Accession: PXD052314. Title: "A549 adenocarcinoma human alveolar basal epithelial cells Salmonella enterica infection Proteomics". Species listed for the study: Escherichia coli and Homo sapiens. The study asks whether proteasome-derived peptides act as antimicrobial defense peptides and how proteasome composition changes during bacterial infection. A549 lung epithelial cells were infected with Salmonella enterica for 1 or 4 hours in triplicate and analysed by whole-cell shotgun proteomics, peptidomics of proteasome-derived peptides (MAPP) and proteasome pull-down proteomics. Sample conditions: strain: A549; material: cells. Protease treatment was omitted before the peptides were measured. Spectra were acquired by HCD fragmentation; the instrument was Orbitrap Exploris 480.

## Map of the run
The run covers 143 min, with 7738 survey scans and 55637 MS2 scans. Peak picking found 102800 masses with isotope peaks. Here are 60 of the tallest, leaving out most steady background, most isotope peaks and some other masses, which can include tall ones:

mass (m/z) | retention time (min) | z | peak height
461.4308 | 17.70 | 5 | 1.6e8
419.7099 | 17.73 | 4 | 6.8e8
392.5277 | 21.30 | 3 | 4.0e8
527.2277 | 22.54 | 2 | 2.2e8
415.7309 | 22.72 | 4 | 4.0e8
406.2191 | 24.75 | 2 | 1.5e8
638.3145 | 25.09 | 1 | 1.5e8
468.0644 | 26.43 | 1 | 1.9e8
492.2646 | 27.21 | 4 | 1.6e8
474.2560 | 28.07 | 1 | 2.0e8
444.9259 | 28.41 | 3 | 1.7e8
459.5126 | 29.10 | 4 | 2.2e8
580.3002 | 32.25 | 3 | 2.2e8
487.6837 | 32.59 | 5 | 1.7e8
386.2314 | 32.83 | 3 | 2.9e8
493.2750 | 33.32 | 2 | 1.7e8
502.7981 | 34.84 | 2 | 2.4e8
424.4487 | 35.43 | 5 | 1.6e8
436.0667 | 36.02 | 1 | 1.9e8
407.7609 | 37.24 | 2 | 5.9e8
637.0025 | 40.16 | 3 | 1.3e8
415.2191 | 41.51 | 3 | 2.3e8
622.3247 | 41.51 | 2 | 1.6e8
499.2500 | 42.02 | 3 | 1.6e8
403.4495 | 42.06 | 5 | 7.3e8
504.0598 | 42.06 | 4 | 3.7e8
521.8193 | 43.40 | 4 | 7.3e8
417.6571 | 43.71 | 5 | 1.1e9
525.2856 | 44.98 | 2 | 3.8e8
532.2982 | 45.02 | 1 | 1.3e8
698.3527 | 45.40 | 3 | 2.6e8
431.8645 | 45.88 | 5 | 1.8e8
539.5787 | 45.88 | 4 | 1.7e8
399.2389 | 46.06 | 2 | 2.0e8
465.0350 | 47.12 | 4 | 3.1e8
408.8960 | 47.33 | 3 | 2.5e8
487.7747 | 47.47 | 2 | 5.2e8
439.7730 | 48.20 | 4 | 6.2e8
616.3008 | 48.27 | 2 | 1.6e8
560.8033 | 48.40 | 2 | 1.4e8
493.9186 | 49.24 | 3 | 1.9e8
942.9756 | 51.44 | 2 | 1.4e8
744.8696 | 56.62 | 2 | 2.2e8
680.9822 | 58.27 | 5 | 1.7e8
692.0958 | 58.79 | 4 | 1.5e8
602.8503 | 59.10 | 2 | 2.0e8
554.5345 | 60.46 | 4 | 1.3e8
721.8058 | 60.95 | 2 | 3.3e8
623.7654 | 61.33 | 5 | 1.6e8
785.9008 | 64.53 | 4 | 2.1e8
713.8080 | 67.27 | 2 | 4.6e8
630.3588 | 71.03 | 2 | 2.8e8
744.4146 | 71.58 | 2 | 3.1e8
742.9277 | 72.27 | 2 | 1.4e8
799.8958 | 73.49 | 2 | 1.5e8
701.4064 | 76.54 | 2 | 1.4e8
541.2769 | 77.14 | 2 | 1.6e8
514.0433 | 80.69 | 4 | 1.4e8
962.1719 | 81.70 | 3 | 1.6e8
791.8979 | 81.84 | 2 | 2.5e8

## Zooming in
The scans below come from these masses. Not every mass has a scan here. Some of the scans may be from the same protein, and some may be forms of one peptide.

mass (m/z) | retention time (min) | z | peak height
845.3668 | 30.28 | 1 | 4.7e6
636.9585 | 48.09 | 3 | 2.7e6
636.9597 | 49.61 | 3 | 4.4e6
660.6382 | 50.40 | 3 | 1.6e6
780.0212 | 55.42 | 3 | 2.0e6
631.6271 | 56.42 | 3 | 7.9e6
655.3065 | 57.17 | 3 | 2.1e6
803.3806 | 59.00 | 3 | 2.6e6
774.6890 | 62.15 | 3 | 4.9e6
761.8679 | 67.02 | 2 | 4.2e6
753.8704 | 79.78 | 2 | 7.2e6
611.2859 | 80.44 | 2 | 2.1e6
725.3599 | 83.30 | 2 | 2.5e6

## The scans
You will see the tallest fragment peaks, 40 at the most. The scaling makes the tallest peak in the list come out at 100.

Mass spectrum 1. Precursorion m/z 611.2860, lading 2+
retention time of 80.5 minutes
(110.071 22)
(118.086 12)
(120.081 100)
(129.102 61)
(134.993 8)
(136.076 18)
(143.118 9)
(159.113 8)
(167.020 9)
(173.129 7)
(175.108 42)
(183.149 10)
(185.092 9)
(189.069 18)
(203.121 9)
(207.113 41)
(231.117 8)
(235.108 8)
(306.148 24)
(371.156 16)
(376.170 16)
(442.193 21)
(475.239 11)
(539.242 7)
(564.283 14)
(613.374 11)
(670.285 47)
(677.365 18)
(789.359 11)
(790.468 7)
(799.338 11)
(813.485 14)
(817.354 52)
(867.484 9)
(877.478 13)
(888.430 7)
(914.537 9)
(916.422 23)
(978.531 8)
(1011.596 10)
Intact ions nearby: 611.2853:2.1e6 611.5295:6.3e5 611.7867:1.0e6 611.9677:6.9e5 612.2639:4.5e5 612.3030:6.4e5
Interpreted peaks:
| m/z | ion |
|---|---|
| 118.086 | y1 |
| 175.108 | y2 |
| 306.148 | y3 |
| 185.092 | b2 |
| 371.156 | b4 |
| 442.193 | b5 |
| 539.242 | b6 |
| 670.285 | b7 |
| 817.354 | b8 |
| 916.422 | b9 |
| 799.338 | b8-H2O |
| 789.359 | a8 |
| 888.430 | a9 |
| 189.069 | internal-MG |
| 203.121 | internal-VM-CO |
| 231.117 | internal-VM |
| 376.170 | internal-PMF |
| 475.239 | internal-PMFV |
| 120.081 | imm(F) |
Putative peptide: PSADAPMFVMGV 0.99
Protein: Glyceraldehyde-3-phosphate dehydrogenase (GAPDH, P04406)
Likely interfering peptide: SFGGGTGSGFTSLLM[Oxidation]ERL (3+), giving b2 235.108, y4 564.283, y5 677.365, y7 877.478, y8 978.531

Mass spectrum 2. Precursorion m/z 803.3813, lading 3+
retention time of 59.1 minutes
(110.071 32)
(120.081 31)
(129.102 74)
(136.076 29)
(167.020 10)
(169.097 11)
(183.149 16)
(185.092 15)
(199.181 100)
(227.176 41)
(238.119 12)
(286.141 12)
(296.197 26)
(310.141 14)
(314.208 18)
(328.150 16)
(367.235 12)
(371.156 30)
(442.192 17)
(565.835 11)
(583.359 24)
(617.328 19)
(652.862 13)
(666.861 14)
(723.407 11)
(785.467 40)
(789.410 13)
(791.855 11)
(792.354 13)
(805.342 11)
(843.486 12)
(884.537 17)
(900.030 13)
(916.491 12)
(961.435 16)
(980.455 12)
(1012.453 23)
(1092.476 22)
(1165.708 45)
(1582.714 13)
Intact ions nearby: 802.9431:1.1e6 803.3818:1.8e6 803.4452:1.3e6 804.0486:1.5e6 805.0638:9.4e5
Interpreted peaks:
| m/z | ion |
|---|---|
| 805.342 | y6 |
| 961.435 | y8 |
| 1092.476 | y9 |
| 1582.714 | y13 |
| 791.855 | y13 2+ |
| 1012.453 | y18 2+ |
| 227.176 | b2 |
| 314.208 | b3 |
| 980.455 | y18-CH4SO 2+ |
| 296.197 | b3-H2O |
| 367.235 | b4-H2O |
| 199.181 | a2 |
| 169.097 | internal-AP |
| 185.092 | internal-PS |
| 371.156 | internal-PSAD |
| 442.192 | internal-PSADA |
| 110.071 | imm(H) |
| 120.081 | imm(F) |
| 136.076 | imm(Y) |
| 792.354 | y13 2+ iso1 |
Putative peptide: IISAPSADAPM[Oxidation]FVMGVNHEKYD 0.85 or other 0.15
Protein: Glyceraldehyde-3-phosphate dehydrogenase (GAPDH, P04406)

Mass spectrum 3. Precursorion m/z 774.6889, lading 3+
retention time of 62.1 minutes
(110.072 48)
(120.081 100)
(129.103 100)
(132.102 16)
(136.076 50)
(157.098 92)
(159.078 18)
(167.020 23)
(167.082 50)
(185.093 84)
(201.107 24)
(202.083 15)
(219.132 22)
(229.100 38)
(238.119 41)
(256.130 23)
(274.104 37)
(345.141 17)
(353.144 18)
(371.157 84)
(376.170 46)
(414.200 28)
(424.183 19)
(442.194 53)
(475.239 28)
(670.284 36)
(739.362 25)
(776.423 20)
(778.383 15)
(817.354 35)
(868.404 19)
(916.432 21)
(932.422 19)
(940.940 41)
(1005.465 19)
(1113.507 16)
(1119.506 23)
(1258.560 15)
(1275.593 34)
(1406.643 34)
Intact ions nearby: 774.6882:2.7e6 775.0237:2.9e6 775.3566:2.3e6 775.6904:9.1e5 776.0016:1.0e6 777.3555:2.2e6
Against scan 1, the neutral mass is about 1100.49 Da heavier. Shared peaks include scan 1's b2, b4, b5, b7, b8 and b9. Moved by the same mass: that scan's y2 to 1275.593 (y11 here), y3 to 1406.643 (y12 here).
Interpreted peaks:
| m/z | ion |
|---|---|
| 132.102 | y1 |
| 219.132 | y2 |
| 739.362 | y6 |
| 868.404 | y7 |
| 1005.465 | y8 |
| 1119.506 | y9 |
| 1275.593 | y11 |
| 1406.643 | y12 |
| 940.940 | y16 2+ |
| 185.093 | b2 |
| 256.130 | b3 |
| 371.157 | b4 |
| 442.194 | b5 |
| 670.284 | b7 |
| 817.354 | b8 |
| 916.432 | b9 |
| 1258.560 | y11-NH3 |
| 932.422 | y16-NH3 2+ |
| 167.082 | b2-H2O |
| 238.119 | b3-H2O |
| 353.144 | b4-H2O |
| 424.183 | b5-H2O |
| 157.098 | a2 |
| 414.200 | a5 |
| 159.078 | internal-SA |
| 201.107 | internal-PM-CO |
| 202.083 | internal-NS |
| 229.100 | internal-PM |
| 274.104 | internal-SAD |
| 345.141 | internal-SADA |
| 376.170 | internal-PMF |
| 475.239 | internal-PMFV |
| 110.072 | imm(H) |
| 120.081 | imm(F) |
| 136.076 | imm(Y) |
Putative peptide: PSADAPMFVMGVNHEKYDNSL 0.99
Protein: Glyceraldehyde-3-phosphate dehydrogenase (GAPDH, P04406)

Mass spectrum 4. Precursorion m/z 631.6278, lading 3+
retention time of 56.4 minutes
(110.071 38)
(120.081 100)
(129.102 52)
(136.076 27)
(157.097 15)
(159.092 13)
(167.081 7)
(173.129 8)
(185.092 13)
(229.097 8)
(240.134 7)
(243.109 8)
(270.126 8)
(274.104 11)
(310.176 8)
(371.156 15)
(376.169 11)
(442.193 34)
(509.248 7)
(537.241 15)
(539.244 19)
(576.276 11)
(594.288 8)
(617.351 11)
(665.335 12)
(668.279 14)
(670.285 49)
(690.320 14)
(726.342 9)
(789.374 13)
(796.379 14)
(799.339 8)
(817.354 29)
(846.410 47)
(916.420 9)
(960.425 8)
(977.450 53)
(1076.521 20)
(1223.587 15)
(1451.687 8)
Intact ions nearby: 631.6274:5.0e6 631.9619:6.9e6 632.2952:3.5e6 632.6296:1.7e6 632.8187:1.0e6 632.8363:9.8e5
Against scan 3, the neutral mass is about 429.18 Da lighter. The peaks in common include that scan's b2, b4, b5, b7, b8 and b9. Moved by the same mass: that scan's y6 to 310.176 (y2 here), y8 to 576.276 (y4 here), y9 to 690.320 (y5 here), y11 to 846.410 (y7 here), y12 to 977.450 (y8 here).
Interpreted peaks:
| m/z | ion |
|---|---|
| 310.176 | y2 |
| 576.276 | y4 |
| 690.320 | y5 |
| 846.410 | y7 |
| 977.450 | y8 |
| 1076.521 | y9 |
| 1223.587 | y10 |
| 1451.687 | y12 |
| 726.342 | y12 2+ |
| 185.092 | b2 |
| 371.156 | b4 |
| 442.193 | b5 |
| 539.244 | b6 |
| 670.285 | b7 |
| 817.354 | b8 |
| 916.420 | b9 |
| 960.425 | y8-NH3 |
| 167.081 | b2-H2O |
| 799.339 | b8-H2O |
| 157.097 | a2 |
| 274.104 | internal-SAD |
| 376.169 | internal-PMF |
| 509.248 | internal-NHEK |
| 110.071 | imm(H) |
| 120.081 | imm(F) |
| 136.076 | imm(Y) |
Putative peptide: PSADAPMFVMGVNHEKY 0.99
Protein: Glyceraldehyde-3-phosphate dehydrogenase (GAPDH, P04406)

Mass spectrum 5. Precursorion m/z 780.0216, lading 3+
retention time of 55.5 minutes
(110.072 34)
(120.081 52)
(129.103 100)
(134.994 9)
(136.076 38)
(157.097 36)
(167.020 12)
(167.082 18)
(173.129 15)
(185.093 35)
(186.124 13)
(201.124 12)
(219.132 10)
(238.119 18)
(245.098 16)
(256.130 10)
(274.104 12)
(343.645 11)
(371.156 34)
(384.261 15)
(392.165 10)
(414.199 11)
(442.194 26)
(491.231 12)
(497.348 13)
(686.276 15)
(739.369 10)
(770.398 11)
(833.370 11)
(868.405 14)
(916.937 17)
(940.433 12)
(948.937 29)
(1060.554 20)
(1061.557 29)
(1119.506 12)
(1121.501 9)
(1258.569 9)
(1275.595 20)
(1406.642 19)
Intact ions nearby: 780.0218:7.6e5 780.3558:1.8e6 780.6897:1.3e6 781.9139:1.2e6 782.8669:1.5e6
Relative to scan 3, the neutral mass is about 16.00 Da heavier. The peaks in common include scan 3's b4, b5, y2, y6, y7, y9, y11 and y12. Shifted by that mass, divided by the ion's charge: scan 3's b7 to 686.276, y16 2+ to 948.937.
Interpreted peaks:
| m/z | ion |
|---|---|
| 219.132 | y2 |
| 739.369 | y6 |
| 868.405 | y7 |
| 1119.506 | y9 |
| 1275.595 | y11 |
| 1406.642 | y12 |
| 948.937 | y16 2+ |
| 185.093 | b2 |
| 256.130 | b3 |
| 371.156 | b4 |
| 442.194 | b5 |
| 686.276 | b7 |
| 201.124 | y2-H2O |
| 1258.569 | y11-NH3 |
| 916.937 | y16-CH4SO 2+ |
| 940.433 | y16-NH3 2+ |
| 167.082 | b2-H2O |
| 238.119 | b3-H2O |
| 157.097 | a2 |
| 414.199 | a5 |
| 245.098 | internal-PM[Oxidation] |
| 274.104 | internal-SAD |
| 392.165 | internal-PM[Oxidation]F |
| 491.231 | internal-PM[Oxidation]FV |
| 110.072 | imm(H) |
| 120.081 | imm(F) |
| 136.076 | imm(Y) |
Putative peptide: PSADAPM[Oxidation]FVMGVNHEKYDNSL 0.99
Protein: Glyceraldehyde-3-phosphate dehydrogenase (GAPDH, P04406)

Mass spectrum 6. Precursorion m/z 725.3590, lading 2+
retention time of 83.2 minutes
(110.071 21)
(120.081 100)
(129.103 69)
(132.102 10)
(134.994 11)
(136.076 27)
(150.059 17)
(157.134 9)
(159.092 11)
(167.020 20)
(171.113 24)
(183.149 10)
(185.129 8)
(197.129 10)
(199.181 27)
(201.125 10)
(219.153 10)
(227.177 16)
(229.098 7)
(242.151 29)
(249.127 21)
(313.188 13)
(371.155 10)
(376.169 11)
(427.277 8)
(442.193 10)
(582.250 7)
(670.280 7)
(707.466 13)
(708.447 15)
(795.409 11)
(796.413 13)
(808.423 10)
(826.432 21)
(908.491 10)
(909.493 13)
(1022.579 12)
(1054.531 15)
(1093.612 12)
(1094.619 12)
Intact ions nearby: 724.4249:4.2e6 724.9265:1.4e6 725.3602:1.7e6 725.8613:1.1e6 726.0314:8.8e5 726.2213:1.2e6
Interpreted peaks:
| m/z | ion |
|---|---|
| 150.059 | y1 |
| 249.127 | y2 |
| 227.177 | b2 |
| 826.432 | b9 |
| 1054.531 | b11 |
| 808.423 | b9-H2O |
| 199.181 | a2 |
| 371.155 | internal-PSAD |
| 376.169 | internal-PMF |
| 442.193 | internal-PSADA |
| 120.081 | imm(F) |
Putative peptide: IISAPSADAPMFVM 0.90
Protein: Glyceraldehyde-3-phosphate dehydrogenase (GAPDH, P04406)

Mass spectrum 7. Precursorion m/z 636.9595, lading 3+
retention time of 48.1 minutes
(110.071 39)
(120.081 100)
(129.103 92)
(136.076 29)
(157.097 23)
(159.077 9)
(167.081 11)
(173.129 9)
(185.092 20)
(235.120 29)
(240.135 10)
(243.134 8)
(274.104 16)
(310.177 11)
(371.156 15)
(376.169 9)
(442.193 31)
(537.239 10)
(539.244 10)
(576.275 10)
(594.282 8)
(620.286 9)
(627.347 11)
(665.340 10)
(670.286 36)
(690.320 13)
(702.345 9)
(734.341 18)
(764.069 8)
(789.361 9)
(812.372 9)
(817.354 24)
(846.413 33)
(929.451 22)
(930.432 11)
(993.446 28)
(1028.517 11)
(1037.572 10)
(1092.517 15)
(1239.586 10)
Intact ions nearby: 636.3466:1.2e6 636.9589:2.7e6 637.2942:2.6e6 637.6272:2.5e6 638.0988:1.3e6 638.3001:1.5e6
Against scan 4, this peptide measures about 16.00 Da heavier. Shared peaks include scan 4's b5, b6, b7, b8, y2, y4, y5 and y7. Moved by the same mass, divided by the ion's charge: scan 4's y8 to 993.446, y9 to 1092.517, y10 to 1239.586, y12 2+ to 734.341.
Interpreted peaks:
| m/z | ion |
|---|---|
| 310.177 | y2 |
| 576.275 | y4 |
| 690.320 | y5 |
| 846.413 | y7 |
| 993.446 | y8 |
| 1092.517 | y9 |
| 1239.586 | y10 |
| 620.286 | y10 2+ |
| 734.341 | y12 2+ |
| 185.092 | b2 |
| 371.156 | b4 |
| 442.193 | b5 |
| 539.244 | b6 |
| 670.286 | b7 |
| 817.354 | b8 |
| 929.451 | y8-CH4SO |
| 1028.517 | y9-CH4SO |
| 702.345 | y12-CH4SO 2+ |
| 167.081 | b2-H2O |
| 157.097 | a2 |
| 789.361 | a8 |
| 159.077 | internal-SA |
| 274.104 | internal-SAD |
| 376.169 | internal-PMF |
| 110.071 | imm(H) |
| 120.081 | imm(F) |
| 136.076 | imm(Y) |
Putative peptide: PSADAPMFVM[Oxidation]GVNHEKY 0.99
Protein: Glyceraldehyde-3-phosphate dehydrogenase (GAPDH, P04406)

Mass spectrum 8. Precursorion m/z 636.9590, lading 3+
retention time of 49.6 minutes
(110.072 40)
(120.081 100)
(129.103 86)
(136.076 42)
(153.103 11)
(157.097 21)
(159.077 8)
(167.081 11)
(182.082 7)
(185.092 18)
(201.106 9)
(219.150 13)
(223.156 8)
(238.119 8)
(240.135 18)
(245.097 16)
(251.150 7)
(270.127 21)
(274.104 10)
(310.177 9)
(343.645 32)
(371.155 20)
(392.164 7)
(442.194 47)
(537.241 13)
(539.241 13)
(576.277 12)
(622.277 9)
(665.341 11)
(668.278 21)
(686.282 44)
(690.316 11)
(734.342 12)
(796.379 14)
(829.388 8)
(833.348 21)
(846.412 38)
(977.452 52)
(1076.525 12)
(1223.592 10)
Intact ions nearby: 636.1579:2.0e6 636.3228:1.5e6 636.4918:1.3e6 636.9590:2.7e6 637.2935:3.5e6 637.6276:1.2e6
The same precursor as scan 7. A modification may sit on another residue here, which would move the fragments between the two sites. The peaks in common include scan 7's b4, b5, b6, y2, y4, y5, y7 and y12 2+.
Interpreted peaks:
| m/z | ion |
|---|---|
| 182.082 | y1 |
| 310.177 | y2 |
| 576.277 | y4 |
| 690.316 | y5 |
| 846.412 | y7 |
| 977.452 | y8 |
| 1076.525 | y9 |
| 1223.592 | y10 |
| 734.342 | y12 2+ |
| 185.092 | b2 |
| 371.155 | b4 |
| 442.194 | b5 |
| 539.241 | b6 |
| 686.282 | b7 |
| 833.348 | b8 |
| 829.388 | y7-NH3 |
| 167.081 | b2-H2O |
| 238.119 | b3-H2O |
| 668.278 | b7-H2O |
| 157.097 | a2 |
| 159.077 | internal-SA |
| 245.097 | internal-PM[Oxidation] |
| 274.104 | internal-SAD |
| 392.164 | internal-PM[Oxidation]F |
| 622.277 | internal-PM[Oxidation]FVM |
| 110.072 | imm(H) |
| 120.081 | imm(F) |
| 136.076 | imm(Y) |
Putative peptide: PSADAPM[Oxidation]FVMGVNHEKY 0.99
Protein: Glyceraldehyde-3-phosphate dehydrogenase (GAPDH, P04406)

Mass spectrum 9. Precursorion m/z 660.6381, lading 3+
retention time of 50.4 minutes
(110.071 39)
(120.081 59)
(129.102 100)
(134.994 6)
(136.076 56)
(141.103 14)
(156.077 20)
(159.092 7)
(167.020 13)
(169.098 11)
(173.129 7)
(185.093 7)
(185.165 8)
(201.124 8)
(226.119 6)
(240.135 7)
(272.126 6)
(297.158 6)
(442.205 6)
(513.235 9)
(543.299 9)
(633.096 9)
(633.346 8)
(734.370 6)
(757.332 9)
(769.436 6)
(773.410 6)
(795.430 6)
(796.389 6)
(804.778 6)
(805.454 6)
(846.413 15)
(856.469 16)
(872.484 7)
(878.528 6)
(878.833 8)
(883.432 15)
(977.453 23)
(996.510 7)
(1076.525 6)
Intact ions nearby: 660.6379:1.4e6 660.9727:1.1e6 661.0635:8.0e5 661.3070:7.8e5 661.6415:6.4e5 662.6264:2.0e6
Compared with scan 8, this peptide measures about 71.04 Da heavier. Shared peaks include scan 8's y7, y8 and y9. Moved by the same mass: scan 8's b5 to 513.235 (b6 here).
Interpreted peaks:
| m/z | ion |
|---|---|
| 846.413 | y7 |
| 977.453 | y8 |
| 1076.525 | y9 |
| 169.098 | b2 |
| 513.235 | b6 |
| 141.103 | a2 |
| 185.093 | internal-PS |
| 110.071 | imm(H) |
| 120.081 | imm(F) |
| 136.076 | imm(Y) |
Putative peptide: APSADAPM[Oxidation]FVMGVNHEKY 0.90
Protein: Glyceraldehyde-3-phosphate dehydrogenase (GAPDH, P04406)

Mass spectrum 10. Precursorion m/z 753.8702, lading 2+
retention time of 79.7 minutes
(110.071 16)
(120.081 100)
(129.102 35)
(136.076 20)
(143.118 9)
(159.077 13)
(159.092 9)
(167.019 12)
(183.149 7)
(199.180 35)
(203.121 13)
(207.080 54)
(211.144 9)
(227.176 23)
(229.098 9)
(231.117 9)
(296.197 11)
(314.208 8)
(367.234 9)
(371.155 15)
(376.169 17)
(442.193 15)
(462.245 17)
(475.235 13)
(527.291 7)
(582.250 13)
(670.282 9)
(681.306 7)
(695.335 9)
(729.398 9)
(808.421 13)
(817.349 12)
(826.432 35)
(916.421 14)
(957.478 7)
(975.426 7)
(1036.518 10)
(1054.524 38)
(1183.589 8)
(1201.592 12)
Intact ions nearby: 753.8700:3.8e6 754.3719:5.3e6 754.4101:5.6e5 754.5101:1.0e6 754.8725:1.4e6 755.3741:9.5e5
Relative to scan 6, this peptide measures about 57.02 Da heavier. Recurring here: scan 6's b2, b9 and b11. Moved by the same mass: that scan's y1 to 207.080 (y2 here).
Interpreted peaks:
| m/z | ion |
|---|---|
| 207.080 | y2 |
| 681.306 | y6 |
| 227.176 | b2 |
| 314.208 | b3 |
| 826.432 | b9 |
| 1054.524 | b11 |
| 1201.592 | b12 |
| 296.197 | b3-H2O |
| 367.234 | b4-H2O |
| 808.421 | b9-H2O |
| 1036.518 | b11-H2O |
| 1183.589 | b12-H2O |
| 199.180 | a2 |
| 159.077 | internal-SA |
| 203.121 | internal-VM-CO |
| 231.117 | internal-VM |
| 371.155 | internal-PSAD |
| 376.169 | internal-PMF |
| 442.193 | internal-PSADA |
| 475.235 | internal-PMFV |
| 120.081 | imm(F) |
Putative peptide: IISAPSADAPMFVMG 0.90
Protein: Glyceraldehyde-3-phosphate dehydrogenase (GAPDH, P04406)

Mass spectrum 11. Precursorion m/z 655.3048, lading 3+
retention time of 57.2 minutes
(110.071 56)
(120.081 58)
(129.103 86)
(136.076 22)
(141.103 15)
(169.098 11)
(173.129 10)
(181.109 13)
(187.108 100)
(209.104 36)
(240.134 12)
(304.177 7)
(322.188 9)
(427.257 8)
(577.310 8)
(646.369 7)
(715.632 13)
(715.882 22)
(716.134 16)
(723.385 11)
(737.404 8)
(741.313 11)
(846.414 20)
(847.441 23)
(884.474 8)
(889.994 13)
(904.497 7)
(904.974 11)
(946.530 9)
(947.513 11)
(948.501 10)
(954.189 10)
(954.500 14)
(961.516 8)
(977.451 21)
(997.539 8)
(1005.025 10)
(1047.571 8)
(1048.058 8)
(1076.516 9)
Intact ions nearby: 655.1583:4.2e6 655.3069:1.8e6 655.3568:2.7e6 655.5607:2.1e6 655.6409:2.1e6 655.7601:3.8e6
Compared with scan 9, the neutral mass is about 16.00 Da lighter. Recurring here: scan 9's b2, y7, y8 and y9.
Interpreted peaks:
| m/z | ion |
|---|---|
| 846.414 | y7 |
| 977.451 | y8 |
| 1076.516 | y9 |
| 169.098 | b2 |
| 741.313 | b8 |
| 141.103 | a2 |
| 110.071 | imm(H) |
| 120.081 | imm(F) |
| 136.076 | imm(Y) |
Putative peptide: APSADAPMFVMGVNHEKY 0.90
Protein: Glyceraldehyde-3-phosphate dehydrogenase (GAPDH, P04406)

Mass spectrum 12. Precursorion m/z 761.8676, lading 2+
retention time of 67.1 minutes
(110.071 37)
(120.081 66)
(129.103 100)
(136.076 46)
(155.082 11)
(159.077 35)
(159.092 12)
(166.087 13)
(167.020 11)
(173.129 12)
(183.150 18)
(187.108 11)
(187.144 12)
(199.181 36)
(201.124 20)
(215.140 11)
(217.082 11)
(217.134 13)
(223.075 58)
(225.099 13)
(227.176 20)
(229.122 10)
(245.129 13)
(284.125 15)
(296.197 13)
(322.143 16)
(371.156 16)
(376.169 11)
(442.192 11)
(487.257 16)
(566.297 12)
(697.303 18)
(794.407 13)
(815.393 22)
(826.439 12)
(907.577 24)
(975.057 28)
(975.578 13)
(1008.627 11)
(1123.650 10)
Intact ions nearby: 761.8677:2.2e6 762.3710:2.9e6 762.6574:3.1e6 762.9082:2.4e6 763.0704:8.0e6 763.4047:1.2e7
Relative to scan 10, this peptide measures about 15.99 Da heavier. Recurring here: that scan's b2 and b9. Shifted by that mass: scan 10's y2 to 223.075, y6 to 697.303.
Interpreted peaks:
| m/z | ion |
|---|---|
| 223.075 | y2 |
| 322.143 | y3 |
| 697.303 | y6 |
| 227.176 | b2 |
| 826.439 | b9 |
| 159.077 | y2-CH4SO |
| 296.197 | b3-H2O |
| 199.181 | a2 |
| 284.125 | internal-DAP |
| 371.156 | internal-PSAD |
| 376.169 | internal-PMF |
| 442.192 | internal-PSADA |
| 120.081 | imm(F) |
Putative peptide: IISAPSADAPMFVM[Oxidation]G 0.90
Protein: Glyceraldehyde-3-phosphate dehydrogenase (GAPDH, P04406)

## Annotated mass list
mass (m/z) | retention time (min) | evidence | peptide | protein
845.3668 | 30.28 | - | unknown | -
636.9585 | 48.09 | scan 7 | PSADAPMFVM[Oxidation]GVNHEKY | GAPDH
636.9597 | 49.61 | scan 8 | PSADAPM[Oxidation]FVMGVNHEKY | GAPDH
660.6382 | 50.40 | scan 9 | APSADAPM[Oxidation]FVMGVNHEKY | GAPDH
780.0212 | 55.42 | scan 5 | PSADAPM[Oxidation]FVMGVNHEKYDNSL | GAPDH
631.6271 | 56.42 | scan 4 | PSADAPMFVMGVNHEKY | GAPDH
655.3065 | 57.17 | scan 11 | APSADAPMFVMGVNHEKY | GAPDH
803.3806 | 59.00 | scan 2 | IISAPSADAPM[Oxidation]FVMGVNHEKYD | GAPDH
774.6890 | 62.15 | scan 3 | PSADAPMFVMGVNHEKYDNSL | GAPDH
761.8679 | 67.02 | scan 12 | IISAPSADAPMFVM[Oxidation]G | GAPDH
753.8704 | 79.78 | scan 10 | IISAPSADAPMFVMG | GAPDH
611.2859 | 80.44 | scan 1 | PSADAPMFVMGV | GAPDH
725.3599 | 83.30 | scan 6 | IISAPSADAPMFVM | GAPDH

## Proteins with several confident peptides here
- Scans 1, 2, 3, 4, 5, 6, 7, 8, 9, 10, 11 and 12: 7 peptides of Glyceraldehyde-3-phosphate dehydrogenase (GAPDH, P04406). These scans cover residues 120-144 of its 335 residues.